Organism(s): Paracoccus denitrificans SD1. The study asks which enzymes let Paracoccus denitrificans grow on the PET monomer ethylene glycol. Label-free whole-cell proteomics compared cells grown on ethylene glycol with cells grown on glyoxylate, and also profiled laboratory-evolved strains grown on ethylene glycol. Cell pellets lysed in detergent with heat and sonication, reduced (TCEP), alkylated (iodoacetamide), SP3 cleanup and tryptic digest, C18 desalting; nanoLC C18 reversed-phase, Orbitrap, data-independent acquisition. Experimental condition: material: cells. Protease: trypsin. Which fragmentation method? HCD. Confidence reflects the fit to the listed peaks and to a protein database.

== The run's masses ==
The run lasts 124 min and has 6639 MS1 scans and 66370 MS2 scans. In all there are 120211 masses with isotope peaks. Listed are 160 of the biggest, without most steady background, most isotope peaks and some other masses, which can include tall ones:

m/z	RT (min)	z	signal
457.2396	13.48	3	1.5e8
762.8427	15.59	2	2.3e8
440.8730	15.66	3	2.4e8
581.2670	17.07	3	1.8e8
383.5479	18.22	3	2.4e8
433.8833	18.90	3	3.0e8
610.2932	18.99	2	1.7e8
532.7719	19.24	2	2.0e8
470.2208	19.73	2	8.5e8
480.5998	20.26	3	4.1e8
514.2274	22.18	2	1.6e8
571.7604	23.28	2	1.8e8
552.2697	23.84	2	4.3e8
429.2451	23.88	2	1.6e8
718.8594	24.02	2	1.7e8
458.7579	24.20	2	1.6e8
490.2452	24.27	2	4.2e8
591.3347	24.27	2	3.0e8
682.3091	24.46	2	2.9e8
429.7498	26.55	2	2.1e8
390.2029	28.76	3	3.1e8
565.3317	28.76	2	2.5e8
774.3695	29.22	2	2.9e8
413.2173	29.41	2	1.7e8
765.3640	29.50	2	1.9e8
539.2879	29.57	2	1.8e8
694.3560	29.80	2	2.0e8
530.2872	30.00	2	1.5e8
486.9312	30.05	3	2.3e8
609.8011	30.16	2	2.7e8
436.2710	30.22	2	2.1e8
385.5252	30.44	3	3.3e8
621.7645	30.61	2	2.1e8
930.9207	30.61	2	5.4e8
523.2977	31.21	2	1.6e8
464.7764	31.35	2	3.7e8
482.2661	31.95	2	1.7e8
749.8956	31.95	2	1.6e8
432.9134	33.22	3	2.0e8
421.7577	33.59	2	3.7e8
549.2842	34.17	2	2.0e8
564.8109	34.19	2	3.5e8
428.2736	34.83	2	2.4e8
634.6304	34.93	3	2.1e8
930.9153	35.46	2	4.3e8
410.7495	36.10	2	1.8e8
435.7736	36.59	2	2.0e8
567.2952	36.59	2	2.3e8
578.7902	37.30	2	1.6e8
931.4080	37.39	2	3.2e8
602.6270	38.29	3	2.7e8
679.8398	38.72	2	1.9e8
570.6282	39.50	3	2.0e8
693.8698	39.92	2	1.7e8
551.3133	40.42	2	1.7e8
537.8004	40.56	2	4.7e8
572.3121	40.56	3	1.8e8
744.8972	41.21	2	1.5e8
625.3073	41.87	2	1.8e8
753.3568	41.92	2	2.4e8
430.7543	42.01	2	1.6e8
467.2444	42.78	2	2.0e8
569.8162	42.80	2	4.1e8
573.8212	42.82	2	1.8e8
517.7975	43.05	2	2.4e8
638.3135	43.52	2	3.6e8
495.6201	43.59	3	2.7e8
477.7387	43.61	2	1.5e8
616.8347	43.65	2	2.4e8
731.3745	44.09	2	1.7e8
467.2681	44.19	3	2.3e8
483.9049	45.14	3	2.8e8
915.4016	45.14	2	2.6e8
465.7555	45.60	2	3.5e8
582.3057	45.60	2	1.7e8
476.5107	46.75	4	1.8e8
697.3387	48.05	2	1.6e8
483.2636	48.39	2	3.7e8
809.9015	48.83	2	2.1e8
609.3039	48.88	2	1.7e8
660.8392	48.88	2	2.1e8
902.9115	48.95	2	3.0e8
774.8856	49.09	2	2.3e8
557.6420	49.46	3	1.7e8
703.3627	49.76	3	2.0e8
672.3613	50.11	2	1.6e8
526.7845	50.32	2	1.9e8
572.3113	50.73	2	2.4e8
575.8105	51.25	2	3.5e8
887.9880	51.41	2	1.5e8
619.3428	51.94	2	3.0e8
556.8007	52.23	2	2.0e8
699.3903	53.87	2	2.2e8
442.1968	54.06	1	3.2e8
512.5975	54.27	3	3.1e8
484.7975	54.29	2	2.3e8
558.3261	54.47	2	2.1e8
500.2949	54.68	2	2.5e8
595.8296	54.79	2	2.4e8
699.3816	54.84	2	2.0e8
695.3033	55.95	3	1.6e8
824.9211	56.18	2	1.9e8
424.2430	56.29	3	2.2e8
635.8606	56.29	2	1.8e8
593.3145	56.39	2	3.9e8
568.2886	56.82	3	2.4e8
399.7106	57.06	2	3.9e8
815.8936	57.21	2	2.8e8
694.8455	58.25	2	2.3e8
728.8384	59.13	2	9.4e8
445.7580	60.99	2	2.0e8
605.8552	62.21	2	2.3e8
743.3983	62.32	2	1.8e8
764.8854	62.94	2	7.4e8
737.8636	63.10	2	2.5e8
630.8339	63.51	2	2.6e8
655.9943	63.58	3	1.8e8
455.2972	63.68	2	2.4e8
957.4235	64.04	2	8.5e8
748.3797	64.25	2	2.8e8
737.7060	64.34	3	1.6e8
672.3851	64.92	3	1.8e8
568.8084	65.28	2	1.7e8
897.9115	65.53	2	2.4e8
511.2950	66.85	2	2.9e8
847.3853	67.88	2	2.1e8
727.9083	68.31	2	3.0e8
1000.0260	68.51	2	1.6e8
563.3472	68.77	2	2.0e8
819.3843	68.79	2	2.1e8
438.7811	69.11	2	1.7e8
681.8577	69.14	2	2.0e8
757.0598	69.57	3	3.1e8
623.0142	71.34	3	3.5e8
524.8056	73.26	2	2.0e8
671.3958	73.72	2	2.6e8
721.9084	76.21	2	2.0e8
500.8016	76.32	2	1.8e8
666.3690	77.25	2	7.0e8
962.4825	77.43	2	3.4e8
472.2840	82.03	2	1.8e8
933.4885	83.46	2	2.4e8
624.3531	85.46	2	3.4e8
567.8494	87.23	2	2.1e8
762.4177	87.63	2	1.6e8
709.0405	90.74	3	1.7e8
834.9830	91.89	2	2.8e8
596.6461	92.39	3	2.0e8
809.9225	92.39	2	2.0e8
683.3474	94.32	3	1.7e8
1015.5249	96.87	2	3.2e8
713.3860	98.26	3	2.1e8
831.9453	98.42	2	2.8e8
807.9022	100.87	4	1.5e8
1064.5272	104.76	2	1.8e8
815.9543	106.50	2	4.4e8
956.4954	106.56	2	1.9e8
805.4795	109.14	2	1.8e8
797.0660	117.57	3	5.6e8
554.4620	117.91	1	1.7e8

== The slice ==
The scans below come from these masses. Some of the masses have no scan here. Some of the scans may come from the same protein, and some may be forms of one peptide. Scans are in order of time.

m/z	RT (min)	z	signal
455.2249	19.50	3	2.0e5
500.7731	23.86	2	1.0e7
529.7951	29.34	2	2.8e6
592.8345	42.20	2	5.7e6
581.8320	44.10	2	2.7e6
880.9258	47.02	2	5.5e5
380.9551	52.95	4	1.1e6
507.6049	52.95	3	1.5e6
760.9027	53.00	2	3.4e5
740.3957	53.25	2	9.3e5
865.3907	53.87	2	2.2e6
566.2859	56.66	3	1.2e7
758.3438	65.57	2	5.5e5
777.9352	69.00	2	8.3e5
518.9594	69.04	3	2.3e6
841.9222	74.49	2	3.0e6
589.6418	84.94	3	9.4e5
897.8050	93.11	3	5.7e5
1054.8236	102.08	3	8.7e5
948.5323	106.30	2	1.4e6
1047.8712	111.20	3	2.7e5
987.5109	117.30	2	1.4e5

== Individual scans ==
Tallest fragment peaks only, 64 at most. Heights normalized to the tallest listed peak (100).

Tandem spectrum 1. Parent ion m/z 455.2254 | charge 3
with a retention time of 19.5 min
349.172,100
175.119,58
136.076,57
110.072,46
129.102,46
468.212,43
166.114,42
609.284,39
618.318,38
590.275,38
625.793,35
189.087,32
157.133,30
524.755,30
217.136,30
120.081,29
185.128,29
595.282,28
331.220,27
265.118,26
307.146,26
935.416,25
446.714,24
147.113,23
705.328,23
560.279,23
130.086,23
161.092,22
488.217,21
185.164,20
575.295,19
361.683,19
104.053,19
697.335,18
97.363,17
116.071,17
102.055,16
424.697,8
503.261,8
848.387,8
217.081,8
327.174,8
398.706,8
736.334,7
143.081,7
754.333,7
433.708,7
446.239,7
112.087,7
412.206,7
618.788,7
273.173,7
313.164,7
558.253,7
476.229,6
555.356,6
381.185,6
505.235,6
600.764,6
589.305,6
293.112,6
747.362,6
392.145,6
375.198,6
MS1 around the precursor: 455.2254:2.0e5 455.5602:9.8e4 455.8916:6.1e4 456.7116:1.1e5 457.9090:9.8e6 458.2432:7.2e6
ID: IAMISGSDKGNDR
ID confidence: very high
Labelled peaks:
349.172,100 (?)
175.119,58 (y1+)
136.076,57 (?)
110.072,46 (?)
129.102,46 (?)
468.212,43 (y9++)
166.114,42 (?)
609.284,39 (?)
618.318,38 (?)
590.275,38 (y11++)
625.793,35 (y12++)
189.087,32 (?)
157.133,30 (a2+)
524.755,30 (y10++)
217.136,30 (?)
120.081,29 (?)
185.128,29 (b2+)
595.282,28 (b12++)
331.220,27 (?)
265.118,26 (?)
307.146,26 (?)
935.416,25 (y9+)
446.714,24 (?)
147.113,23 (?)
705.328,23 (?)
560.279,23 (?)
130.086,23 (?)
161.092,22 (?)
488.217,21 (?)
185.164,20 (?)
575.295,19 (?)
361.683,19 (?)
104.053,19 (immonium M)
697.335,18 (?)
97.363,17 (?)
116.071,17 (?)
102.055,16 (?)
424.697,8 (y8++)
503.261,8 (?)
848.387,8 (y8+)
217.081,8 (?)
327.174,8 (?)
398.706,8 (?)
736.334,7 (?)
143.081,7 (?)
754.333,7 (?)
433.708,7 (?)
446.239,7 (?)
112.087,7 (immonium R-NH3)
412.206,7 (?)
618.788,7 (?)
273.173,7 (?)
313.164,7 (?)
558.253,7 (?)
476.229,6 (?)
555.356,6 (?)
381.185,6 (?)
505.235,6 (?)
600.764,6 (?)
589.305,6 (y5+)
293.112,6 (?)
747.362,6 (?)
392.145,6 (?)
375.198,6 (?)

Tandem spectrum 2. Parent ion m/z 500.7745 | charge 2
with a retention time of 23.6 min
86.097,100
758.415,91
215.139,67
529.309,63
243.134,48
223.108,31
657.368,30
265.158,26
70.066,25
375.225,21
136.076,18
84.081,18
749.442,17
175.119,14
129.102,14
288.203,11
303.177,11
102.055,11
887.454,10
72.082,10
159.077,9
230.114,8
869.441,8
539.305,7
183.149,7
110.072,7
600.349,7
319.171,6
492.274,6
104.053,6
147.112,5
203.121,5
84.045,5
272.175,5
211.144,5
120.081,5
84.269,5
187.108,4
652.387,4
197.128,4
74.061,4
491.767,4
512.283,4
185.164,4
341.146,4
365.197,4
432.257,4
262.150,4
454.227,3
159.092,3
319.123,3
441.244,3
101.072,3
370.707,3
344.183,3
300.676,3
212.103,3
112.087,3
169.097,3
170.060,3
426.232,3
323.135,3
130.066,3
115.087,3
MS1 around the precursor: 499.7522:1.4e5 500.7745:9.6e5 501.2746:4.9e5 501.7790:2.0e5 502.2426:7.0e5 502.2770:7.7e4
ID: LETGAPLGSR
ID confidence: very high
Labelled peaks:
86.097,100 (immonium L/I)
758.415,91 (y8+)
215.139,67 (a2+)
529.309,63 (y5+)
243.134,48 (b2+)
223.108,31 (?)
657.368,30 (y7+)
265.158,26 (y5++)
70.066,25 (immonium P)
375.225,21 (?)
136.076,18 (?)
84.081,18 (?)
749.442,17 (?)
175.119,14 (y1+)
129.102,14 (?)
288.203,11 (?)
303.177,11 (?)
102.055,11 (immonium E)
887.454,10 (y9+)
72.082,10 (?)
159.077,9 (internal TG)
230.114,8 (internal TGA)
869.441,8 (y9-H2O+)
539.305,7 (?)
183.149,7 (internal PL-CO)
110.072,7 (?)
600.349,7 (y6+)
319.171,6 (y3+)
492.274,6 (?)
104.053,6 (?)
147.112,5 (?)
203.121,5 (?)
84.045,5 (immonium E-H2O)
272.175,5 (?)
211.144,5 (internal PL)
120.081,5 (?)
84.269,5 (?)
187.108,4 (?)
652.387,4 (?)
197.128,4 (?)
74.061,4 (immonium T)
491.767,4 (parent-H2O++)
512.283,4 (y5-NH3+)
185.164,4 (?)
341.146,4 (?)
365.197,4 (?)
432.257,4 (y4+)
262.150,4 (y2+)
454.227,3 (b5-H2O+)
159.092,3 (?)
319.123,3 (?)
441.244,3 (?)
101.072,3 (?)
370.707,3 (y8-H2O++)
344.183,3 (b3+)
300.676,3 (y6++)
212.103,3 (internal TGA-H2O)
112.087,3 (immonium R-NH3)
169.097,3 (internal AP)
170.060,3 (?)
426.232,3 (?)
323.135,3 (?)
130.066,3 (?)
115.087,3 (?)

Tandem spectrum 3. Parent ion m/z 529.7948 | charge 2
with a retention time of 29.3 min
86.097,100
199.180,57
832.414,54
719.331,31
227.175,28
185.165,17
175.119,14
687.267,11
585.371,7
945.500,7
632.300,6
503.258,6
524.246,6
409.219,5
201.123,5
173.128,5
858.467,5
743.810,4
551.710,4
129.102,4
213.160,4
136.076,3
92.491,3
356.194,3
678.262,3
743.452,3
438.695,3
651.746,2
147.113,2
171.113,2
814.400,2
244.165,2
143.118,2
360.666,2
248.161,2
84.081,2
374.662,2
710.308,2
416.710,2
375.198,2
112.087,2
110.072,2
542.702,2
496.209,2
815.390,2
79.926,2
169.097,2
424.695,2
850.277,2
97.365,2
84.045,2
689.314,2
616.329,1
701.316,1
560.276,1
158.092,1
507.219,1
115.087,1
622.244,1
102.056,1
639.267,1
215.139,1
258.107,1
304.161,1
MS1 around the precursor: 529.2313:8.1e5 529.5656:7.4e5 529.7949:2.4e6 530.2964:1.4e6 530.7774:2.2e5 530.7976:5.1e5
ID: LSDGTPLVTR
ID confidence: moderate
Labelled peaks:
86.097,100 (immonium L/I)
199.180,57 (?)
832.414,54 (?)
719.331,31 (?)
227.175,28 (?)
185.165,17 (?)
175.119,14 (y1+)
687.267,11 (?)
585.371,7 (y5+)
945.500,7 (y9+)
632.300,6 (?)
503.258,6 (?)
524.246,6 (?)
409.219,5 (?)
201.123,5 (b2+)
173.128,5 (a2+)
858.467,5 (y8+)
743.810,4 (?)
551.710,4 (?)
129.102,4 (?)
213.160,4 (?)
136.076,3 (?)
92.491,3 (?)
356.194,3 (?)
678.262,3 (?)
743.452,3 (?)
438.695,3 (?)
651.746,2 (?)
147.113,2 (?)
171.113,2 (?)
814.400,2 (?)
244.165,2 (?)
143.118,2 (?)
360.666,2 (?)
248.161,2 (?)
84.081,2 (?)
374.662,2 (?)
710.308,2 (?)
416.710,2 (?)
375.198,2 (?)
112.087,2 (immonium R-NH3)
110.072,2 (?)
542.702,2 (?)
496.209,2 (?)
815.390,2 (?)
79.926,2 (?)
169.097,2 (?)
424.695,2 (?)
850.277,2 (?)
97.365,2 (?)
84.045,2 (?)
689.314,2 (?)
616.329,1 (?)
701.316,1 (?)
560.276,1 (?)
158.092,1 (y1-NH3+)
507.219,1 (?)
115.087,1 (?)
622.244,1 (?)
102.056,1 (?)
639.267,1 (?)
215.139,1 (?)
258.107,1 (?)
304.161,1 (?)

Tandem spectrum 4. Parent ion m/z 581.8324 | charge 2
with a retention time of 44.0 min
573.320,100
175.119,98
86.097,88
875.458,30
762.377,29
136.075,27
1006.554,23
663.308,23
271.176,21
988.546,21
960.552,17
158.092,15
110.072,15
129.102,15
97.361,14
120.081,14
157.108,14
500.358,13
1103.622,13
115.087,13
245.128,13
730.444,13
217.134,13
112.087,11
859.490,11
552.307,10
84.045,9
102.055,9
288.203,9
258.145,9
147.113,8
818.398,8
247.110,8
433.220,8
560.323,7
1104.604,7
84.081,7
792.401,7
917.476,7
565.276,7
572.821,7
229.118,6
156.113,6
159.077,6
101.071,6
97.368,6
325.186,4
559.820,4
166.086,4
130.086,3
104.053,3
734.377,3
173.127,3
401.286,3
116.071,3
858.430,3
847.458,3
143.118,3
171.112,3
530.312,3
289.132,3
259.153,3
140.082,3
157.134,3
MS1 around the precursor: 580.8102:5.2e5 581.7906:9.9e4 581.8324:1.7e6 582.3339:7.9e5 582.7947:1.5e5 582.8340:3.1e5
ID: RFETEVILR
ID confidence: very high
Labelled peaks:
573.320,100 (parent-NH3++)
175.119,98 (y1+)
86.097,88 (immonium L/I)
875.458,30 (b7+)
762.377,29 (b6+)
136.075,27 (?)
1006.554,23 (y8+)
663.308,23 (b5+)
271.176,21 (y2-NH3+)
988.546,21 (b8+)
960.552,17 (a8+)
158.092,15 (y1-NH3+)
110.072,15 (?)
129.102,15 (?)
97.361,14 (?)
120.081,14 (immonium F)
157.108,14 (y1-H2O+)
500.358,13 (y4+)
1103.622,13 (?)
115.087,13 (?)
245.128,13 (?)
730.444,13 (y6+)
217.134,13 (?)
112.087,11 (immonium R-NH3)
859.490,11 (y7+)
552.307,10 (?)
84.045,9 (immonium E-H2O)
102.055,9 (immonium E)
288.203,9 (y2+)
258.145,9 (?)
147.113,8 (?)
818.398,8 (?)
247.110,8 (?)
433.220,8 (b3+)
560.323,7 (?)
1104.604,7 (?)
84.081,7 (?)
792.401,7 (?)
917.476,7 (?)
565.276,7 (?)
572.821,7 (parent-H2O++)
229.118,6 (internal EV)
156.113,6 (?)
159.077,6 (?)
101.071,6 (?)
97.368,6 (?)
325.186,4 (?)
559.820,4 (?)
166.086,4 (?)
130.086,3 (?)
104.053,3 (?)
734.377,3 (a6+)
173.127,3 (?)
401.286,3 (y3+)
116.071,3 (?)
858.430,3 (b7-NH3+)
847.458,3 (?)
143.118,3 (?)
171.112,3 (?)
530.312,3 (?)
289.132,3 (?)
259.153,3 (?)
140.082,3 (?)
157.134,3 (?)

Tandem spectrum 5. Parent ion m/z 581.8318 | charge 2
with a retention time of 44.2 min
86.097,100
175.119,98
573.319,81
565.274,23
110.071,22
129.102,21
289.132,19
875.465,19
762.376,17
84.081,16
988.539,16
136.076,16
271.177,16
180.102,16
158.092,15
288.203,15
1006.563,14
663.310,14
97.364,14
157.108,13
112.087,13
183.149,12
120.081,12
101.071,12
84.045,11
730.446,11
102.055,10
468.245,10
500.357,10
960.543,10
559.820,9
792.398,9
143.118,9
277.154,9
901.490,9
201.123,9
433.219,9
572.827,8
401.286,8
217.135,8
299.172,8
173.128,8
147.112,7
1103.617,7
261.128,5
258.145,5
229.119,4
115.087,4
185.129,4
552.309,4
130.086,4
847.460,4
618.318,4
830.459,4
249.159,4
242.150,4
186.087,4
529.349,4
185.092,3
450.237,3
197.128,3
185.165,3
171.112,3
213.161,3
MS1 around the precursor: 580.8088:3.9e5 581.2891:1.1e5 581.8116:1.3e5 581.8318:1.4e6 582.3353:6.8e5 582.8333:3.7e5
The same precursor as scan 4 and at about the same time. The peaks in common include scan 4's b7+, b8+, y1+, y2+, y3+, y4+, y6+ and y8+.
ID: RFETEVILR
ID confidence: very high
Labelled peaks:
86.097,100 (immonium L/I)
175.119,98 (y1+)
573.319,81 (parent-NH3++)
565.274,23 (?)
110.071,22 (?)
129.102,21 (?)
289.132,19 (?)
875.465,19 (b7+)
762.376,17 (b6+)
84.081,16 (?)
988.539,16 (b8+)
136.076,16 (?)
271.177,16 (y2-NH3+)
180.102,16 (?)
158.092,15 (y1-NH3+)
288.203,15 (y2+)
1006.563,14 (y8+)
663.310,14 (b5+)
97.364,14 (?)
157.108,13 (y1-H2O+)
112.087,13 (immonium R-NH3)
183.149,12 (?)
120.081,12 (immonium F)
101.071,12 (?)
84.045,11 (immonium E-H2O)
730.446,11 (y6+)
102.055,10 (immonium E)
468.245,10 (?)
500.357,10 (y4+)
960.543,10 (?)
559.820,9 (?)
792.398,9 (?)
143.118,9 (?)
277.154,9 (?)
901.490,9 (?)
201.123,9 (internal EV-CO)
433.219,9 (b3+)
572.827,8 (parent-H2O++)
401.286,8 (y3+)
217.135,8 (?)
299.172,8 (?)
173.128,8 (?)
147.112,7 (?)
1103.617,7 (?)
261.128,5 (?)
258.145,5 (?)
229.119,4 (internal EV)
115.087,4 (?)
185.129,4 (?)
552.309,4 (?)
130.086,4 (?)
847.460,4 (?)
618.318,4 (?)
830.459,4 (?)
249.159,4 (?)
242.150,4 (?)
186.087,4 (?)
529.349,4 (?)
185.092,3 (?)
450.237,3 (?)
197.128,3 (?)
185.165,3 (internal VI-CO)
171.112,3 (?)
213.161,3 (internal VI)

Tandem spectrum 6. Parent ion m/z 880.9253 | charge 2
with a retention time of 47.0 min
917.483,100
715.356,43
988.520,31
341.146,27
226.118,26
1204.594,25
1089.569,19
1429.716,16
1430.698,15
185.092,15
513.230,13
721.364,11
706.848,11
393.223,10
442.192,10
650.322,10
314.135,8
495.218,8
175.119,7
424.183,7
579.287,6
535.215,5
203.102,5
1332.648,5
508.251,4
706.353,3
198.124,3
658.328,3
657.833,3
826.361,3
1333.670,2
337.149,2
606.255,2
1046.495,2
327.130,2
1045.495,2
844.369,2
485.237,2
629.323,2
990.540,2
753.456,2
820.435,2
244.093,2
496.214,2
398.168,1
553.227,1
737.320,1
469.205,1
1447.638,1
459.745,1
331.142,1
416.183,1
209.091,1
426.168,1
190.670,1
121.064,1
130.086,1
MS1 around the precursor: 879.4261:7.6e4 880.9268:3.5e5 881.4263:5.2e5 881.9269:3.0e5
ID: TTEPQDTAPVAAADFAR
ID confidence: very high
Labelled peaks:
917.483,100 (y9+)
715.356,43 (y14++)
988.520,31 (y10+)
341.146,27 (internal PQD)
226.118,26 (internal PQ)
1204.594,25 (y12+)
1089.569,19 (y11+)
1429.716,16 (y14+)
1430.698,15 (?)
185.092,15 (b2-H2O+)
513.230,13 (internal PQDTA)
721.364,11 (y7+)
706.848,11 (y14-NH3++)
393.223,10 (y3+)
442.192,10 (internal PQDT)
650.322,10 (y6+)
314.135,8 (b3-H2O+)
495.218,8 (?)
175.119,7 (y1+)
424.183,7 (?)
579.287,6 (y5+)
535.215,5 (?)
203.102,5 (b2+)
1332.648,5 (y13+)
508.251,4 (y4+)
706.353,3 (y14-H2O++)
198.124,3 (internal PQ-CO)
658.328,3 (?)
657.833,3 (?)
826.361,3 (b8-H2O+)
1333.670,2 (?)
337.149,2 (?)
606.255,2 (?)
1046.495,2 (?)
327.130,2 (?)
1045.495,2 (?)
844.369,2 (b8+)
485.237,2 (?)
629.323,2 (?)
990.540,2 (?)
753.456,2 (?)
820.435,2 (y8+)
244.093,2 (internal QD)
496.214,2 (?)
398.168,1 (?)
553.227,1 (?)
737.320,1 (?)
469.205,1 (?)
1447.638,1 (?)
459.745,1 (?)
331.142,1 (?)
416.183,1 (?)
209.091,1 (?)
426.168,1 (?)
190.670,1 (?)
121.064,1 (?)
130.086,1 (?)

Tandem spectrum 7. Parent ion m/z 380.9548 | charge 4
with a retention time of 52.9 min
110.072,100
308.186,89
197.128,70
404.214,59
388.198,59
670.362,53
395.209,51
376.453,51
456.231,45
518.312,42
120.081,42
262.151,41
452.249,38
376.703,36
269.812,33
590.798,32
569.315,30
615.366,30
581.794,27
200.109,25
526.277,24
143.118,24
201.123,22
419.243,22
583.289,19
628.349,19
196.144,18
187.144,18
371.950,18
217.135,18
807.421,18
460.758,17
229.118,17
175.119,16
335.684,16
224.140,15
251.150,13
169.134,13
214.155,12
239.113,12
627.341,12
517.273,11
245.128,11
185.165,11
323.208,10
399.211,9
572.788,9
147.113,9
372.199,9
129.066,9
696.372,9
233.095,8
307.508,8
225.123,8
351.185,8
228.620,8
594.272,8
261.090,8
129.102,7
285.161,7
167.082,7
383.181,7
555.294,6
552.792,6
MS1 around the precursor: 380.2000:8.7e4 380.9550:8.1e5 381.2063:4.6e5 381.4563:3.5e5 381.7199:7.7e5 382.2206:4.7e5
ID: QLVEMLHTLGHSR
ID confidence: very high
Labelled peaks:
110.072,100 (immonium H)
308.186,89 (?)
197.128,70 (?)
404.214,59 (y7++)
388.198,59 (?)
670.362,53 (y6+)
395.209,51 (y7-H2O++)
376.453,51 (parent-H2O++++)
456.231,45 (y4+)
518.312,42 (?)
120.081,42 (?)
262.151,41 (y2+)
452.249,38 (b4-H2O+)
376.703,36 (parent-NH3++++)
269.812,33 (y7+++)
590.798,32 (y10++)
569.315,30 (y5+)
615.366,30 (?)
581.794,27 (y10-H2O++)
200.109,25 (y3++)
526.277,24 (y9++)
143.118,24 (?)
201.123,22 (internal VE-CO)
419.243,22 (?)
583.289,19 (b5-H2O+)
628.349,19 (?)
196.144,18 (?)
187.144,18 (?)
371.950,18 (?)
217.135,18 (?)
807.421,18 (y7+)
460.758,17 (y8++)
229.118,17 (internal VE)
175.119,16 (y1+)
335.684,16 (y6++)
224.140,15 (b2-H2O+)
251.150,13 (internal LH)
169.134,13 (?)
214.155,12 (a2+)
239.113,12 (internal HT)
627.341,12 (?)
517.273,11 (y9-H2O++)
245.128,11 (?)
185.165,11 (?)
323.208,10 (b3-H2O+)
399.211,9 (y3+)
572.788,9 (?)
147.113,9 (?)
372.199,9 (?)
129.066,9 (?)
696.372,9 (b6-H2O+)
233.095,8 (internal EM-CO)
307.508,8 (y8+++)
225.123,8 (b2-NH3+)
351.185,8 (y9+++)
228.620,8 (y4++)
594.272,8 (?)
261.090,8 (internal EM)
129.102,7 (?)
285.161,7 (y5++)
167.082,7 (?)
383.181,7 (?)
555.294,6 (?)
552.792,6 (b10-H2O++)

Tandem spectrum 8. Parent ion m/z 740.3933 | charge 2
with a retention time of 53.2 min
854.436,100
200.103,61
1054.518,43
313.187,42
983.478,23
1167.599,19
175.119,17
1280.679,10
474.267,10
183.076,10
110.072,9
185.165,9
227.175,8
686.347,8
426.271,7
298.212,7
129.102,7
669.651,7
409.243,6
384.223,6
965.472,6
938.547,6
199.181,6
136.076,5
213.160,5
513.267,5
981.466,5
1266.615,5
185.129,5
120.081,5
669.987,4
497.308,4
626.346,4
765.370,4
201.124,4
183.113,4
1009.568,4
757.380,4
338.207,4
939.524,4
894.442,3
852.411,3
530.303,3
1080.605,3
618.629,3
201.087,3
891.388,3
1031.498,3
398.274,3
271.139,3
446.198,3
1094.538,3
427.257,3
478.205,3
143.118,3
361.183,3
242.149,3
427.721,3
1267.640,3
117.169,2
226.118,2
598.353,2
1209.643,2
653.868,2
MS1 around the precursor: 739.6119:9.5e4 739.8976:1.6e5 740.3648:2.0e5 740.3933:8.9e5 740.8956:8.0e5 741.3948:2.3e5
ID: AQLLAEPAPDLADR
ID confidence: very high
Labelled peaks:
854.436,100 (y8+)
200.103,61 (b2+)
1054.518,43 (y10+)
313.187,42 (b3+)
983.478,23 (y9+)
1167.599,19 (y11+)
175.119,17 (y1+)
1280.679,10 (y12+)
474.267,10 (y4+)
183.076,10 (b2-NH3+)
110.072,9 (?)
185.165,9 (?)
227.175,8 (internal LL)
686.347,8 (y6+)
426.271,7 (b4+)
298.212,7 (internal LLA)
129.102,7 (?)
669.651,7 (?)
409.243,6 (b4-NH3+)
384.223,6 (?)
965.472,6 (y9-H2O+)
938.547,6 (?)
199.181,6 (internal LL-CO)
136.076,5 (?)
213.160,5 (?)
513.267,5 (?)
981.466,5 (?)
1266.615,5 (?)
185.129,5 (internal LA)
120.081,5 (?)
669.987,4 (?)
497.308,4 (b5+)
626.346,4 (b6+)
765.370,4 (?)
201.124,4 (?)
183.113,4 (?)
1009.568,4 (?)
757.380,4 (y7+)
338.207,4 (?)
939.524,4 (?)
894.442,3 (?)
852.411,3 (?)
530.303,3 (?)
1080.605,3 (?)
618.629,3 (?)
201.087,3 (internal AE)
891.388,3 (?)
1031.498,3 (?)
398.274,3 (a4+)
271.139,3 (?)
446.198,3 (?)
1094.538,3 (?)
427.257,3 (internal LLAE)
478.205,3 (?)
143.118,3 (?)
361.183,3 (y3+)
242.149,3 (internal QL)
427.721,3 (y8++)
1267.640,3 (?)
117.169,2 (?)
226.118,2 (?)
598.353,2 (a6+)
1209.643,2 (?)
653.868,2 (?)

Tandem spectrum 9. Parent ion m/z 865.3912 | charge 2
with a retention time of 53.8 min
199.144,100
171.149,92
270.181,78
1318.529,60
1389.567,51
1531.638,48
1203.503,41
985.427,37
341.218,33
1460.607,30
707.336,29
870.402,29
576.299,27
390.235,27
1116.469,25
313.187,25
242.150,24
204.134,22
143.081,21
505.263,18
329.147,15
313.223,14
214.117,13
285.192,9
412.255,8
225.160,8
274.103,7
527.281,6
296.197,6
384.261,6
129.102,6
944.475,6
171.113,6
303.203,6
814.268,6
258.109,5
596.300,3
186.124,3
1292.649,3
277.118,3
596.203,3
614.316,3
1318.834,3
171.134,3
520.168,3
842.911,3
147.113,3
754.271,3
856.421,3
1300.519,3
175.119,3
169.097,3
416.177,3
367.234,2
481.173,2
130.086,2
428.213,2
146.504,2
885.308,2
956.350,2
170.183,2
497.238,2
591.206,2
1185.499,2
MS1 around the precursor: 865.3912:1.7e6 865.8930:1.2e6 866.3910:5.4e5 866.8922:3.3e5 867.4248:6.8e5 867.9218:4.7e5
ID: VVAAADSMDYMADSVGK
ID confidence: very high
Labelled peaks:
199.144,100 (b2+)
171.149,92 (a2+)
270.181,78 (b3+)
1318.529,60 (y12+)
1389.567,51 (y13+)
1531.638,48 (y15+)
1203.503,41 (y11+)
985.427,37 (y9+)
341.218,33 (b4+)
1460.607,30 (y14+)
707.336,29 (y7+)
870.402,29 (y8+)
576.299,27 (y6+)
390.235,27 (y4+)
1116.469,25 (y10+)
313.187,25 (internal VAAA)
242.150,24 (internal VAA)
204.134,22 (y2+)
143.081,21 (internal AA)
505.263,18 (y5+)
329.147,15 (internal AAAD)
313.223,14 (a4+)
214.117,13 (internal AAA)
285.192,9 (y3-H2O+)
412.255,8 (b5+)
225.160,8 (?)
274.103,7 (internal ADS)
527.281,6 (b6+)
296.197,6 (?)
384.261,6 (a5+)
129.102,6 (y1-H2O+)
944.475,6 (?)
171.113,6 (internal VA)
303.203,6 (y3+)
814.268,6 (?)
258.109,5 (internal AAD)
596.300,3 (b7-H2O+)
186.124,3 (y2-H2O+)
1292.649,3 (?)
277.118,3 (?)
596.203,3 (?)
614.316,3 (b7+)
1318.834,3 (?)
171.134,3 (?)
520.168,3 (?)
842.911,3 (?)
147.113,3 (y1+)
754.271,3 (?)
856.421,3 (?)
1300.519,3 (y12-H2O+)
175.119,3 (?)
169.097,3 (?)
416.177,3 (?)
367.234,2 (?)
481.173,2 (internal DYMA)
130.086,2 (y1-NH3+)
428.213,2 (?)
146.504,2 (?)
885.308,2 (?)
956.350,2 (?)
170.183,2 (?)
497.238,2 (?)
591.206,2 (?)
1185.499,2 (y11-H2O+)

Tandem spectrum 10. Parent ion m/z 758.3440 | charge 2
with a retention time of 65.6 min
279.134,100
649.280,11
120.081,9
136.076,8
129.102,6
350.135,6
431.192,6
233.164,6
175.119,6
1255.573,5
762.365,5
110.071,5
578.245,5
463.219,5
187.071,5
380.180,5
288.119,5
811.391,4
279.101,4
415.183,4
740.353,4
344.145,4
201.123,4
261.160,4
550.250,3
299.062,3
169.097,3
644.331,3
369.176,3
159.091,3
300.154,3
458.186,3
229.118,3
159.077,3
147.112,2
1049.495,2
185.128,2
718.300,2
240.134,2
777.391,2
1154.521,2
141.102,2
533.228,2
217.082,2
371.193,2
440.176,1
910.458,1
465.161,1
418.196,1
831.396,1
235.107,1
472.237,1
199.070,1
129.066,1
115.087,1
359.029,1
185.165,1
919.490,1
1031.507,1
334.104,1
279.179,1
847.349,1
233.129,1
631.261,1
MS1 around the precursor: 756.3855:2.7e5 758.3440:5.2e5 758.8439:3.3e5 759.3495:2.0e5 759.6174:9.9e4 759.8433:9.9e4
ID: unidentified

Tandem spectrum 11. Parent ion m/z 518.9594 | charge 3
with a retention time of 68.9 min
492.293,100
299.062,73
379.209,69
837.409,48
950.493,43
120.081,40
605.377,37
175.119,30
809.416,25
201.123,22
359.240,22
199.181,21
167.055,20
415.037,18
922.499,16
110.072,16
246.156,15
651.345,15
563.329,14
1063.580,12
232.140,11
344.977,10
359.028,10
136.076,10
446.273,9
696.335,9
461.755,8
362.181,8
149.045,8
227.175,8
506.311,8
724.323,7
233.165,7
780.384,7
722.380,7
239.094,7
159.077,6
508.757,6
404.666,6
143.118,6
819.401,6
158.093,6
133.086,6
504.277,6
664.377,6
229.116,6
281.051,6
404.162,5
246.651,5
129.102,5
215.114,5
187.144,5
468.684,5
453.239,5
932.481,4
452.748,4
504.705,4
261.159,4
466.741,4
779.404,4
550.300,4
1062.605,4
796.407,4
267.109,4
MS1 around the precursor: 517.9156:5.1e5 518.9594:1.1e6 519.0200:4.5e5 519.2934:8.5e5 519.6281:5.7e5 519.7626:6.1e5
ID: LIEHGTEGLIIFGR
ID confidence: very high
Labelled peaks:
492.293,100 (y4+)
299.062,73 (?)
379.209,69 (y3+)
837.409,48 (b8+)
950.493,43 (b9+)
120.081,40 (immonium F)
605.377,37 (y5+)
175.119,30 (y1+)
809.416,25 (a8+)
201.123,22 (?)
359.240,22 (?)
199.181,21 (a2+)
167.055,20 (?)
415.037,18 (?)
922.499,16 (a9+)
110.072,16 (immonium H)
246.156,15 (?)
651.345,15 (b6+)
563.329,14 (?)
1063.580,12 (b10+)
232.140,11 (y2+)
344.977,10 (?)
359.028,10 (?)
136.076,10 (?)
446.273,9 (?)
696.335,9 (?)
461.755,8 (?)
362.181,8 (y3-NH3+)
149.045,8 (?)
227.175,8 (b2+)
506.311,8 (?)
724.323,7 (?)
233.165,7 (internal IF-CO)
780.384,7 (b7+)
722.380,7 (?)
239.094,7 (?)
159.077,6 (internal GT)
508.757,6 (?)
404.666,6 (?)
143.118,6 (?)
819.401,6 (b8-H2O+)
158.093,6 (y1-NH3+)
133.086,6 (?)
504.277,6 (?)
664.377,6 (?)
229.116,6 (?)
281.051,6 (?)
404.162,5 (?)
246.651,5 (y4++)
129.102,5 (?)
215.114,5 (y2-NH3+)
187.144,5 (?)
468.684,5 (?)
453.239,5 (?)
932.481,4 (b9-H2O+)
452.748,4 (?)
504.705,4 (?)
261.159,4 (internal IF)
466.741,4 (b9-H2O++)
779.404,4 (?)
550.300,4 (b5+)
1062.605,4 (?)
796.407,4 (?)
267.109,4 (internal EH)

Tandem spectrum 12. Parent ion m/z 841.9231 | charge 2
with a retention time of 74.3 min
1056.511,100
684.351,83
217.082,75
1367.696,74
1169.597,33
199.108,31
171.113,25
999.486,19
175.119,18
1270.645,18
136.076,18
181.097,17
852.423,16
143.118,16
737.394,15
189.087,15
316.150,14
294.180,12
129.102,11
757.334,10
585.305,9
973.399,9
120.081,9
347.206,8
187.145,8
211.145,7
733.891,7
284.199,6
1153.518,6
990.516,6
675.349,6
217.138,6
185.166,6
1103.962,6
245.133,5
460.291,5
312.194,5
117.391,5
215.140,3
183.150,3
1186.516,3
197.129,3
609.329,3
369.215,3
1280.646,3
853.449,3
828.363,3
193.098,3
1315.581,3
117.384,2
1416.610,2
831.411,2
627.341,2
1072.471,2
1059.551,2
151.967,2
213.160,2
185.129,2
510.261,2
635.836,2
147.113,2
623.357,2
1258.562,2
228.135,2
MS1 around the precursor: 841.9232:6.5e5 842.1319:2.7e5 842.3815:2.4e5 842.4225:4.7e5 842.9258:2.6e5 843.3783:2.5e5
ID: SEVPTIGFDNYLATR
ID confidence: very high
Labelled peaks:
1056.511,100 (y9+)
684.351,83 (b7+)
217.082,75 (b2+)
1367.696,74 (y12+)
1169.597,33 (y10+)
199.108,31 (internal PT)
171.113,25 (internal IG)
999.486,19 (y8+)
175.119,18 (y1+)
1270.645,18 (y11+)
136.076,18 (immonium Y)
181.097,17 (internal PT-H2O)
852.423,16 (y7+)
143.118,16 (internal IG-CO)
737.394,15 (y6+)
189.087,15 (a2+)
316.150,14 (b3+)
294.180,12 (internal PTI-H2O)
129.102,11 (?)
757.334,10 (?)
585.305,9 (y10++)
973.399,9 (?)
120.081,9 (immonium F)
347.206,8 (y3+)
187.145,8 (internal TI-CO)
211.145,7 (?)
733.891,7 (y13++)
284.199,6 (?)
1153.518,6 (?)
990.516,6 (?)
675.349,6 (y12-H2O++)
217.138,6 (?)
185.166,6 (?)
1103.962,6 (?)
245.133,5 (?)
460.291,5 (y4+)
312.194,5 (internal PTI)
117.391,5 (?)
215.140,3 (internal TI)
183.150,3 (?)
1186.516,3 (?)
197.129,3 (internal VP)
609.329,3 (b6-H2O+)
369.215,3 (internal PTIG)
1280.646,3 (?)
853.449,3 (?)
828.363,3 (?)
193.098,3 (?)
1315.581,3 (?)
117.384,2 (?)
1416.610,2 (?)
831.411,2 (b8+)
627.341,2 (b6+)
1072.471,2 (?)
1059.551,2 (?)
151.967,2 (?)
213.160,2 (?)
185.129,2 (internal LA)
510.261,2 (?)
635.836,2 (y11++)
147.113,2 (?)
623.357,2 (y5+)
1258.562,2 (?)
228.135,2 (?)

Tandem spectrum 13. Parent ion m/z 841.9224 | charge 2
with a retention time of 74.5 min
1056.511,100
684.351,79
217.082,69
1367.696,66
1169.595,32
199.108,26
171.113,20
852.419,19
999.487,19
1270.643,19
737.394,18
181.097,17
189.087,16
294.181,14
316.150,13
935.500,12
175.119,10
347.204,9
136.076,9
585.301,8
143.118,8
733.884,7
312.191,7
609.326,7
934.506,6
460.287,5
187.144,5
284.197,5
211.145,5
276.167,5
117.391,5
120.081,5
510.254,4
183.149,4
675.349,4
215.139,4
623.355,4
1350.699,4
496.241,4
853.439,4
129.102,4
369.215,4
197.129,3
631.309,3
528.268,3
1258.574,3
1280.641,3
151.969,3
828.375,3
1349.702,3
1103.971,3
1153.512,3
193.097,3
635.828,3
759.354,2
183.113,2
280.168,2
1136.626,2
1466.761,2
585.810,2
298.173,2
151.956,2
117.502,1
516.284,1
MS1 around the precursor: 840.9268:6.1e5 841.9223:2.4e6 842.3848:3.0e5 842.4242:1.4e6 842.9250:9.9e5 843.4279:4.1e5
Same precursor as scan 12 and at about the same time. The peaks in common include scan 12's y8+, y9+, y10+, y10++, y11+, y11++, y12+ and y13++.
ID: SEVPTIGFDNYLATR
ID confidence: very high
Labelled peaks:
1056.511,100 (y9+)
684.351,79 (b7+)
217.082,69 (b2+)
1367.696,66 (y12+)
1169.595,32 (y10+)
199.108,26 (internal PT)
171.113,20 (internal IG)
852.419,19 (y7+)
999.487,19 (y8+)
1270.643,19 (y11+)
737.394,18 (y6+)
181.097,17 (internal PT-H2O)
189.087,16 (a2+)
294.181,14 (internal PTI-H2O)
316.150,13 (b3+)
935.500,12 (?)
175.119,10 (y1+)
347.204,9 (y3+)
136.076,9 (immonium Y)
585.301,8 (y10++)
143.118,8 (internal IG-CO)
733.884,7 (y13++)
312.191,7 (internal PTI)
609.326,7 (b6-H2O+)
934.506,6 (?)
460.287,5 (y4+)
187.144,5 (internal TI-CO)
284.197,5 (?)
211.145,5 (?)
276.167,5 (y2+)
117.391,5 (?)
120.081,5 (immonium F)
510.254,4 (?)
183.149,4 (?)
675.349,4 (y12-H2O++)
215.139,4 (internal TI)
623.355,4 (y5+)
1350.699,4 (?)
496.241,4 (b5-H2O+)
853.439,4 (?)
129.102,4 (?)
369.215,4 (internal PTIG)
197.129,3 (internal VP)
631.309,3 (internal PTIGFD)
528.268,3 (?)
1258.574,3 (?)
1280.641,3 (?)
151.969,3 (?)
828.375,3 (?)
1349.702,3 (?)
1103.971,3 (?)
1153.512,3 (?)
193.097,3 (?)
635.828,3 (y11++)
759.354,2 (?)
183.113,2 (?)
280.168,2 (?)
1136.626,2 (?)
1466.761,2 (y13+)
585.810,2 (?)
298.173,2 (?)
151.956,2 (?)
117.502,1 (?)
516.284,1 (internal PTIGF)

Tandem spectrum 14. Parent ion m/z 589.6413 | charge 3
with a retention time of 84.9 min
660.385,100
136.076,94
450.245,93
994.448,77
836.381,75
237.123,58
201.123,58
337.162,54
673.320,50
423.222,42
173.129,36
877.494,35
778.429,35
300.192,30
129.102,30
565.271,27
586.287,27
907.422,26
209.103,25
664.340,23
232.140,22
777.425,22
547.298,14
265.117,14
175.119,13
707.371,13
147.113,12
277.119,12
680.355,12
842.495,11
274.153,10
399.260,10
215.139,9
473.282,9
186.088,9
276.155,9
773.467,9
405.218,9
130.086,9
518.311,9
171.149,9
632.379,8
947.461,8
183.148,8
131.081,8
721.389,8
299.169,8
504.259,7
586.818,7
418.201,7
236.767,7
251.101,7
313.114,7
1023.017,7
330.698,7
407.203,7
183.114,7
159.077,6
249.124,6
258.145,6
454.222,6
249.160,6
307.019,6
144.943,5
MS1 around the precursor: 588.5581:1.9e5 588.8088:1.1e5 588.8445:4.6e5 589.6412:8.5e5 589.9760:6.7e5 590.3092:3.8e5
ID: AHQLPLLSAYSYFEK
ID confidence: very high
Labelled peaks:
660.385,100 (b6+)
136.076,94 (immonium Y)
450.245,93 (b4+)
994.448,77 (y8+)
836.381,75 (y6+)
237.123,58 (?)
201.123,58 (internal LS)
337.162,54 (b3+)
673.320,50 (y5+)
423.222,42 (y3+)
173.129,36 (internal LS-CO)
877.494,35 (?)
778.429,35 (?)
300.192,30 (?)
129.102,30 (y1-H2O+)
565.271,27 (?)
586.287,27 (y4+)
907.422,26 (y7+)
209.103,25 (b2+)
664.340,23 (b12-NH3++)
232.140,22 (?)
777.425,22 (?)
547.298,14 (b5+)
265.117,14 (?)
175.119,13 (?)
707.371,13 (y12-NH3++)
147.113,12 (y1+)
277.119,12 (internal FE)
680.355,12 (?)
842.495,11 (b8-H2O+)
274.153,10 (b5++)
399.260,10 (?)
215.139,9 (?)
473.282,9 (?)
186.088,9 (?)
276.155,9 (y2+)
773.467,9 (b7+)
405.218,9 (y3-H2O+)
130.086,9 (y1-NH3+)
518.311,9 (?)
171.149,9 (?)
632.379,8 (?)
947.461,8 (?)
183.148,8 (?)
131.081,8 (internal SA-CO)
721.389,8 (?)
299.169,8 (?)
504.259,7 (?)
586.818,7 (?)
418.201,7 (?)
236.767,7 (?)
251.101,7 (internal YS)
313.114,7 (?)
1023.017,7 (?)
330.698,7 (b6++)
407.203,7 (?)
183.114,7 (internal LS-H2O)
159.077,6 (internal SA)
249.124,6 (internal FE-CO)
258.145,6 (y2-H2O+)
454.222,6 (?)
249.160,6 (?)
307.019,6 (?)
144.943,5 (?)

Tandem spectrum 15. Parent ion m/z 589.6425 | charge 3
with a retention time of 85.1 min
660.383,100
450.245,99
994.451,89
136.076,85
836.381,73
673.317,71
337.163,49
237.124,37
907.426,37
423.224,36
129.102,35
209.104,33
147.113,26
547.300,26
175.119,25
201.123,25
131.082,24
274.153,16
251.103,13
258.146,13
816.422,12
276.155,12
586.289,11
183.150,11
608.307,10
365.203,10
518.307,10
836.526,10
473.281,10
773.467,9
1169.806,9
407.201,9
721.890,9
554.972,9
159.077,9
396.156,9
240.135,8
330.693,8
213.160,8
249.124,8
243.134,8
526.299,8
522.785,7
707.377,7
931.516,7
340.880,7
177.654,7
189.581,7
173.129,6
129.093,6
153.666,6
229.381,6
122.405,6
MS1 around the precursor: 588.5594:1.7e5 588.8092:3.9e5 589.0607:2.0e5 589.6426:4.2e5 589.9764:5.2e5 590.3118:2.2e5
The same precursor as scan 14 and at about the same time. Shared peaks include scan 14's y1+, y2+, y3+, y4+, y5+, y6+, y7+ and y8+.
ID: AHQLPLLSAYSYFEK
ID confidence: very high
Labelled peaks:
660.383,100 (b6+)
450.245,99 (b4+)
994.451,89 (y8+)
136.076,85 (immonium Y)
836.381,73 (y6+)
673.317,71 (y5+)
337.163,49 (b3+)
237.124,37 (?)
907.426,37 (y7+)
423.224,36 (y3+)
129.102,35 (y1-H2O+)
209.104,33 (b2+)
147.113,26 (y1+)
547.300,26 (b5+)
175.119,25 (?)
201.123,25 (internal LS)
131.082,24 (internal SA-CO)
274.153,16 (b5++)
251.103,13 (internal YS)
258.146,13 (y2-H2O+)
816.422,12 (?)
276.155,12 (y2+)
586.289,11 (y4+)
183.150,11 (?)
608.307,10 (?)
365.203,10 (?)
518.307,10 (?)
836.526,10 (?)
473.281,10 (?)
773.467,9 (b7+)
1169.806,9 (?)
407.201,9 (?)
721.890,9 (?)
554.972,9 (?)
159.077,9 (internal SA)
396.156,9 (?)
240.135,8 (?)
330.693,8 (b6++)
213.160,8 (?)
249.124,8 (?)
243.134,8 (?)
526.299,8 (?)
522.785,7 (?)
707.377,7 (y12-NH3++)
931.516,7 (?)
340.880,7 (?)
177.654,7 (?)
189.581,7 (?)
173.129,6 (internal LS-CO)
129.093,6 (?)
153.666,6 (?)
229.381,6 (?)
122.405,6 (?)

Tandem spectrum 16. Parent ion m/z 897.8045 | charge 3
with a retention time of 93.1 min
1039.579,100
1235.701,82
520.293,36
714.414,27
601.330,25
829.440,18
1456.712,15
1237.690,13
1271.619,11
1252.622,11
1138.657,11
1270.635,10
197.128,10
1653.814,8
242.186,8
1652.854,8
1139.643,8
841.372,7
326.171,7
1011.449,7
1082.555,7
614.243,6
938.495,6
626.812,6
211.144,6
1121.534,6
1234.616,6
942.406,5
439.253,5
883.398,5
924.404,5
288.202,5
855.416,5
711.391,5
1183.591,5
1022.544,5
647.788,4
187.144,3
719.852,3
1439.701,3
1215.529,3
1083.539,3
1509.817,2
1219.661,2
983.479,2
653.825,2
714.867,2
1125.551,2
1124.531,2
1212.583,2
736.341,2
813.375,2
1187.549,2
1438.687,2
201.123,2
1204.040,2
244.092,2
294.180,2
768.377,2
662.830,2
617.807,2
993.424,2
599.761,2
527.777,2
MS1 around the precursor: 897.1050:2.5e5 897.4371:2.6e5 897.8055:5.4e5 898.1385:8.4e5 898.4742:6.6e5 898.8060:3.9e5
ID: LKPGEGSADAGVTSWPVPIDLPSELR
ID confidence: very high
Labelled peaks:
1039.579,100 (y9+)
1235.701,82 (y11+)
520.293,36 (y9++)
714.414,27 (y6+)
601.330,25 (y5+)
829.440,18 (y7+)
1456.712,15 (b15+)
1237.690,13 (?)
1271.619,11 (?)
1252.622,11 (b14-H2O+)
1138.657,11 (y10+)
1270.635,10 (b14+)
197.128,10 (internal PV)
1653.814,8 (?)
242.186,8 (b2+)
1652.854,8 (?)
1139.643,8 (?)
841.372,7 (?)
326.171,7 (internal PID)
1011.449,7 (?)
1082.555,7 (b12+)
614.243,6 (?)
938.495,6 (?)
626.812,6 (b14-H2O++)
211.144,6 (internal PI)
1121.534,6 (?)
1234.616,6 (?)
942.406,5 (?)
439.253,5 (internal PIDL)
883.398,5 (?)
924.404,5 (?)
288.202,5 (y2+)
855.416,5 (b9+)
711.391,5 (y12++)
1183.591,5 (b13+)
1022.544,5 (y9-NH3+)
647.788,4 (?)
187.144,3 (?)
719.852,3 (b15-H2O++)
1439.701,3 (b15-H2O+ isotope)
1215.529,3 (?)
1083.539,3 (?)
1509.817,2 (?)
1219.661,2 (?)
983.479,2 (b11+)
653.825,2 (?)
714.867,2 (?)
1125.551,2 (?)
1124.531,2 (?)
1212.583,2 (?)
736.341,2 (?)
813.375,2 (?)
1187.549,2 (?)
1438.687,2 (b15-H2O+)
201.123,2 (internal VT)
1204.040,2 (?)
244.092,2 (internal GEG)
294.180,2 (internal PVP)
768.377,2 (b16-H2O++)
662.830,2 (?)
617.807,2 (?)
993.424,2 (?)
599.761,2 (?)
527.777,2 (?)

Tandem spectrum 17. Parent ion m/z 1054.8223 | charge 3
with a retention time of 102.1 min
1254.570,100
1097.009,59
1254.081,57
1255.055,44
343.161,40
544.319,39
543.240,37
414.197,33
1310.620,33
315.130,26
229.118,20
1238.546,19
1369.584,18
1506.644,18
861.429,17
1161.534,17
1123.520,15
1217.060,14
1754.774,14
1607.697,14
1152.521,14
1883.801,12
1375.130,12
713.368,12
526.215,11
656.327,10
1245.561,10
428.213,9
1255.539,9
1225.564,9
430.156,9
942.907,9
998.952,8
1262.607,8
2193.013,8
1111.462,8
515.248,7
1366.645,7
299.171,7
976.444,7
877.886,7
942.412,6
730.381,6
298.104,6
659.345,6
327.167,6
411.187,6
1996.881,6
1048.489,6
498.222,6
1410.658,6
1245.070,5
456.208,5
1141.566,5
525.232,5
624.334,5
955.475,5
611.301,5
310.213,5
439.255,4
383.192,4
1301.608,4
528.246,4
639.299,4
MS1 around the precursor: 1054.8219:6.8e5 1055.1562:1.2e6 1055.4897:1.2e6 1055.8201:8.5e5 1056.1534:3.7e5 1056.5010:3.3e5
ID: DINAELGQEPVIEFTHMDFDMADGGAALR
ID confidence: very high
Labelled peaks:
1254.570,100 (?)
1097.009,59 (y20++)
1254.081,57 (y23++)
1255.055,44 (?)
343.161,40 (b3+)
544.319,39 (y6+)
543.240,37 (b5+)
414.197,33 (b4+)
1310.620,33 (y24++)
315.130,26 (internal NAE)
229.118,20 (b2+)
1238.546,19 (y12+)
1369.584,18 (y13+)
1506.644,18 (y14+)
861.429,17 (y9+)
1161.534,17 (y21++)
1123.520,15 (y11+)
1217.060,14 (b21++)
1754.774,14 (y16+)
1607.697,14 (y15+)
1152.521,14 (y21-H2O++)
1883.801,12 (y17+)
1375.130,12 (y25++)
713.368,12 (y8-NH3+)
526.215,11 (b5-NH3+)
656.327,10 (b6+)
1245.561,10 (y23-NH3++)
428.213,9 (internal INAE)
1255.539,9 (?)
1225.564,9 (y22++)
430.156,9 (?)
942.907,9 (y17++ isotope)
998.952,8 (y18++)
1262.607,8 (b12-NH3+)
2193.013,8 (y20+)
1111.462,8 (?)
515.248,7 (a5+)
1366.645,7 (y25-NH3++)
299.171,7 (internal INA)
976.444,7 (y10+)
877.886,7 (y16++)
942.412,6 (y17++)
730.381,6 (y8+)
298.104,6 (?)
659.345,6 (y7+)
327.167,6 (?)
411.187,6 (?)
1996.881,6 (y18+)
1048.489,6 (y19++)
498.222,6 (?)
1410.658,6 (y26++)
1245.070,5 (y23-H2O++)
456.208,5 (?)
1141.566,5 (?)
525.232,5 (b5-H2O+)
624.334,5 (?)
955.475,5 (?)
611.301,5 (?)
310.213,5 (internal PVI)
439.255,4 (internal EPVI)
383.192,4 (?)
1301.608,4 (y24-H2O++)
528.246,4 (?)
639.299,4 (b6-NH3+)

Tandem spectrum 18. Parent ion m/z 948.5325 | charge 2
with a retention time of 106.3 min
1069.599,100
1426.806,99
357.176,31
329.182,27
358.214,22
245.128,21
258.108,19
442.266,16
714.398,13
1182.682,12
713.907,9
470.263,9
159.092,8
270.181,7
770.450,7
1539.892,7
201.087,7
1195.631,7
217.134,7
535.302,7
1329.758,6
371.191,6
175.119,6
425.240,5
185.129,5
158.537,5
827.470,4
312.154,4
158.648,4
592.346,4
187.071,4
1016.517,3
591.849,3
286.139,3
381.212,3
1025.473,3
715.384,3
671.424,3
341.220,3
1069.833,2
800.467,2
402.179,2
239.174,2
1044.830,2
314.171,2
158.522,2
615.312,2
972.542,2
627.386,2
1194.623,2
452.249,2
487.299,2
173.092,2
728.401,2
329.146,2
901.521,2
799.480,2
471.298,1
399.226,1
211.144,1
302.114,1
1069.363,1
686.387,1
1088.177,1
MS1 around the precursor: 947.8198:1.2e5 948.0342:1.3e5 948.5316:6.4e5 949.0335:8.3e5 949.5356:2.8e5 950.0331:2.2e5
ID: AEGVLPFLPATELAAQLR
ID confidence: very high
Labelled peaks:
1069.599,100 (y10+)
1426.806,99 (y13+)
357.176,31 (b4+)
329.182,27 (a4+)
358.214,22 (internal LPF)
245.128,21 (internal PF)
258.108,19 (b3+)
442.266,16 (a5+)
714.398,13 (?)
1182.682,12 (y11+)
713.907,9 (y13++)
470.263,9 (b5+)
159.092,8 (?)
270.181,7 (internal GVL)
770.450,7 (y14++)
1539.892,7 (y14+)
201.087,7 (b2+)
1195.631,7 (?)
217.134,7 (internal PF-CO)
535.302,7 (y10++)
1329.758,6 (y12+)
371.191,6 (?)
175.119,6 (y1+)
425.240,5 (?)
185.129,5 (internal LA)
158.537,5 (?)
827.470,4 (b8+)
312.154,4 (?)
158.648,4 (?)
592.346,4 (y11++ isotope)
187.071,4 (internal EG)
1016.517,3 (?)
591.849,3 (y11++)
286.139,3 (internal EGV)
381.212,3 (?)
1025.473,3 (?)
715.384,3 (?)
671.424,3 (y6+)
341.220,3 (?)
1069.833,2 (?)
800.467,2 (y7+)
402.179,2 (?)
239.174,2 (?)
1044.830,2 (?)
314.171,2 (internal ELA)
158.522,2 (?)
615.312,2 (?)
972.542,2 (y9+)
627.386,2 (?)
1194.623,2 (?)
452.249,2 (b5-H2O+)
487.299,2 (y4+)
173.092,2 (a2+)
728.401,2 (?)
329.146,2 (?)
901.521,2 (y8+)
799.480,2 (?)
471.298,1 (internal LPFL)
399.226,1 (internal EGVL)
211.144,1 (internal LP)
302.114,1 (?)
1069.363,1 (?)
686.387,1 (?)
1088.177,1 (?)

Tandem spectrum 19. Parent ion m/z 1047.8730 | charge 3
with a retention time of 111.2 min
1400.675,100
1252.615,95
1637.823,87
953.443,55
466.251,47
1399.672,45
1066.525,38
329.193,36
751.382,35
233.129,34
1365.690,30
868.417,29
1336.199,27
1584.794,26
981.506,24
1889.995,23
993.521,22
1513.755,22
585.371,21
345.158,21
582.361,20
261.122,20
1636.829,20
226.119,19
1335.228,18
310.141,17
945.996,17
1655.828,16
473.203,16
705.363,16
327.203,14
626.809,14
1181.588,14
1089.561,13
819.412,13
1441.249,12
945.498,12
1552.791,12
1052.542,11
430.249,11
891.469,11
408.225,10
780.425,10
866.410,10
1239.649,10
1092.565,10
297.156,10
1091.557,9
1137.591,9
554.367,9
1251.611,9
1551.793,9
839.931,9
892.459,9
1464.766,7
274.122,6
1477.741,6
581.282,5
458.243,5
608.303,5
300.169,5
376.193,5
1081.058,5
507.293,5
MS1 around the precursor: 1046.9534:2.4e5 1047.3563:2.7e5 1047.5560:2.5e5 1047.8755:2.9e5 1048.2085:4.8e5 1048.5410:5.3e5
ID: YPPDPQAVLAEAPAGLSVLWLSDGLDHPGR
ID confidence: very high
Labelled peaks:
1400.675,100 (?)
1252.615,95 (b12+)
1637.823,87 (?)
953.443,55 (y9+)
466.251,47 (y4+)
1399.672,45 (?)
1066.525,38 (y10+)
329.193,36 (y3+)
751.382,35 (y7+)
233.129,34 (a2+)
1365.690,30 (y12+)
868.417,29 (b8+)
1336.199,27 (?)
1584.794,26 (?)
981.506,24 (b9+)
1889.995,23 (b19+)
993.521,22 (y29+++)
1513.755,22 (?)
585.371,21 (?)
345.158,21 (?)
582.361,20 (?)
261.122,20 (b2+)
1636.829,20 (?)
226.119,19 (internal PQ)
1335.228,18 (y26++)
310.141,17 (internal PPD)
945.996,17 (y18++ isotope)
1655.828,16 (?)
473.203,16 (b4+)
705.363,16 (?)
327.203,14 (?)
626.809,14 (y11++)
1181.588,14 (b11+)
1089.561,13 (?)
819.412,13 (?)
1441.249,12 (y28++)
945.498,12 (y18++)
1552.791,12 (y14+ isotope)
1052.542,11 (b10+)
430.249,11 (?)
891.469,11 (?)
408.225,10 (?)
780.425,10 (?)
866.410,10 (y8+)
1239.649,10 (?)
1092.565,10 (?)
297.156,10 (internal PQA)
1091.557,9 (?)
1137.591,9 (y22++)
554.367,9 (?)
1251.611,9 (?)
1551.793,9 (y14+)
839.931,9 (?)
892.459,9 (?)
1464.766,7 (y13+)
274.122,6 (?)
1477.741,6 (b15+)
581.282,5 (y5+)
458.243,5 (?)
608.303,5 (internal PDPQAV)
300.169,5 (internal LW)
376.193,5 (y7++)
1081.058,5 (y21++)
507.293,5 (?)

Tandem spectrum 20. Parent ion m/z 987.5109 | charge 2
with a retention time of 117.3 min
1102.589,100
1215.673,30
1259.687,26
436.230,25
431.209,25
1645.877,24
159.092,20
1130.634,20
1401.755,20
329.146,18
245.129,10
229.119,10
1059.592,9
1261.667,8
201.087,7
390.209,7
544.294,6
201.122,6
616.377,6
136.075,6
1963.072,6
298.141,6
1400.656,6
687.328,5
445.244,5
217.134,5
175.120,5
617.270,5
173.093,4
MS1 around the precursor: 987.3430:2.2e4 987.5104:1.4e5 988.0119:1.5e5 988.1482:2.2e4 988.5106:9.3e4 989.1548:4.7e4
ID: AEQPFWLPELVLDGFGR
ID confidence: high
Labelled peaks:
1102.589,100 (y10+)
1215.673,30 (y11+)
1259.687,26 (?)
436.230,25 (y4+)
431.209,25 (internal PFW)
1645.877,24 (y14+)
159.092,20 (immonium W)
1130.634,20 (?)
1401.755,20 (y12+)
329.146,18 (b3+)
245.129,10 (internal PF)
229.119,10 (internal LD)
1059.592,9 (?)
1261.667,8 (?)
201.087,7 (b2+)
390.209,7 (?)
544.294,6 (internal PFWL)
201.122,6 (internal LD-CO)
616.377,6 (?)
136.075,6 (?)
1963.072,6 (?)
298.141,6 (?)
1400.656,6 (?)
687.328,5 (?)
445.244,5 (?)
217.134,5 (internal PF-CO)
175.120,5 (y1+)
617.270,5 (?)
173.093,4 (a2+)

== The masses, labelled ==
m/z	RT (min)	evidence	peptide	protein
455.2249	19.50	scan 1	IAMISGSDKGNDR	Transcriptional regulator, LacI family (A1B0W3)
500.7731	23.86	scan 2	LETGAPLGSR	Transcriptional regulator, LacI family (A1B0W3)
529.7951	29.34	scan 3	LSDGTPLVTR (uncertain)	Conserved hypothetical membrane protein (A1B8X5), if the peptide is right
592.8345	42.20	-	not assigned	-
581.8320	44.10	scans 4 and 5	RFETEVILR	Transcriptional regulator, LacI family (A1B0W3)
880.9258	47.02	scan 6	TTEPQDTAPVAAADFAR	Conserved hypothetical membrane protein (A1B8X5)
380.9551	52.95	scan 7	QLVEMLHTLGHSR	Transcriptional regulator, LacI family (A1B0W3)
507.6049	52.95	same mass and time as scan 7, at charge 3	QLVEMLHTLGHSR	Transcriptional regulator, LacI family (A1B0W3)
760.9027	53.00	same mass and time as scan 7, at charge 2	QLVEMLHTLGHSR	Transcriptional regulator, LacI family (A1B0W3)
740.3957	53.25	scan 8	AQLLAEPAPDLADR	Conserved hypothetical membrane protein (A1B8X5)
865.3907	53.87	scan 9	VVAAADSMDYMADSVGK	Transcriptional regulator, LacI family (A1B0W3)
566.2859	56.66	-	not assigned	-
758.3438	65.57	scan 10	not assigned	-
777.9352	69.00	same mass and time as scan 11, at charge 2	LIEHGTEGLIIFGR	Transcriptional regulator, LacI family (A1B0W3)
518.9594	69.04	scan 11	LIEHGTEGLIIFGR	Transcriptional regulator, LacI family (A1B0W3)
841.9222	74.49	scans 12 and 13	SEVPTIGFDNYLATR	Transcriptional regulator, LacI family (A1B0W3)
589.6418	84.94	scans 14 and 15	AHQLPLLSAYSYFEK	Transcriptional regulator, LacI family (A1B0W3)
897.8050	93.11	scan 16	LKPGEGSADAGVTSWPVPIDLPSELR	Conserved hypothetical membrane protein (A1B8X5)
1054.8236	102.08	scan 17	DINAELGQEPVIEFTHMDFDMADGGAALR	Transcriptional regulator, LacI family (A1B0W3)
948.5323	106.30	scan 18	AEGVLPFLPATELAAQLR	Conserved hypothetical membrane protein (A1B8X5)
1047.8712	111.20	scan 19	YPPDPQAVLAEAPAGLSVLWLSDGLDHPGR	Conserved hypothetical membrane protein (A1B8X5)
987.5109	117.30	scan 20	AEQPFWLPELVLDGFGR	Conserved hypothetical membrane protein (A1B8X5)

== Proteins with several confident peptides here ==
- Scans 1, 2, 4, 5, 7, 9, 11, 12, 13, 14, 15 and 17: 9 peptides of Transcriptional regulator, LacI family (Pden_1046, A1B0W3). These scans cover residues 58-74, 133-146, 158-213, 223-251 and 329-347 of its 357 residues.
- Scans 6, 8, 16, 18, 19 and 20: 6 peptides of Conserved hypothetical membrane protein (Pden_3903, A1B8X5). These scans cover residues 139-156, 167-196, 260-285, 450-463 and 528-561 of its 639 residues. Scan 3 may belong here too.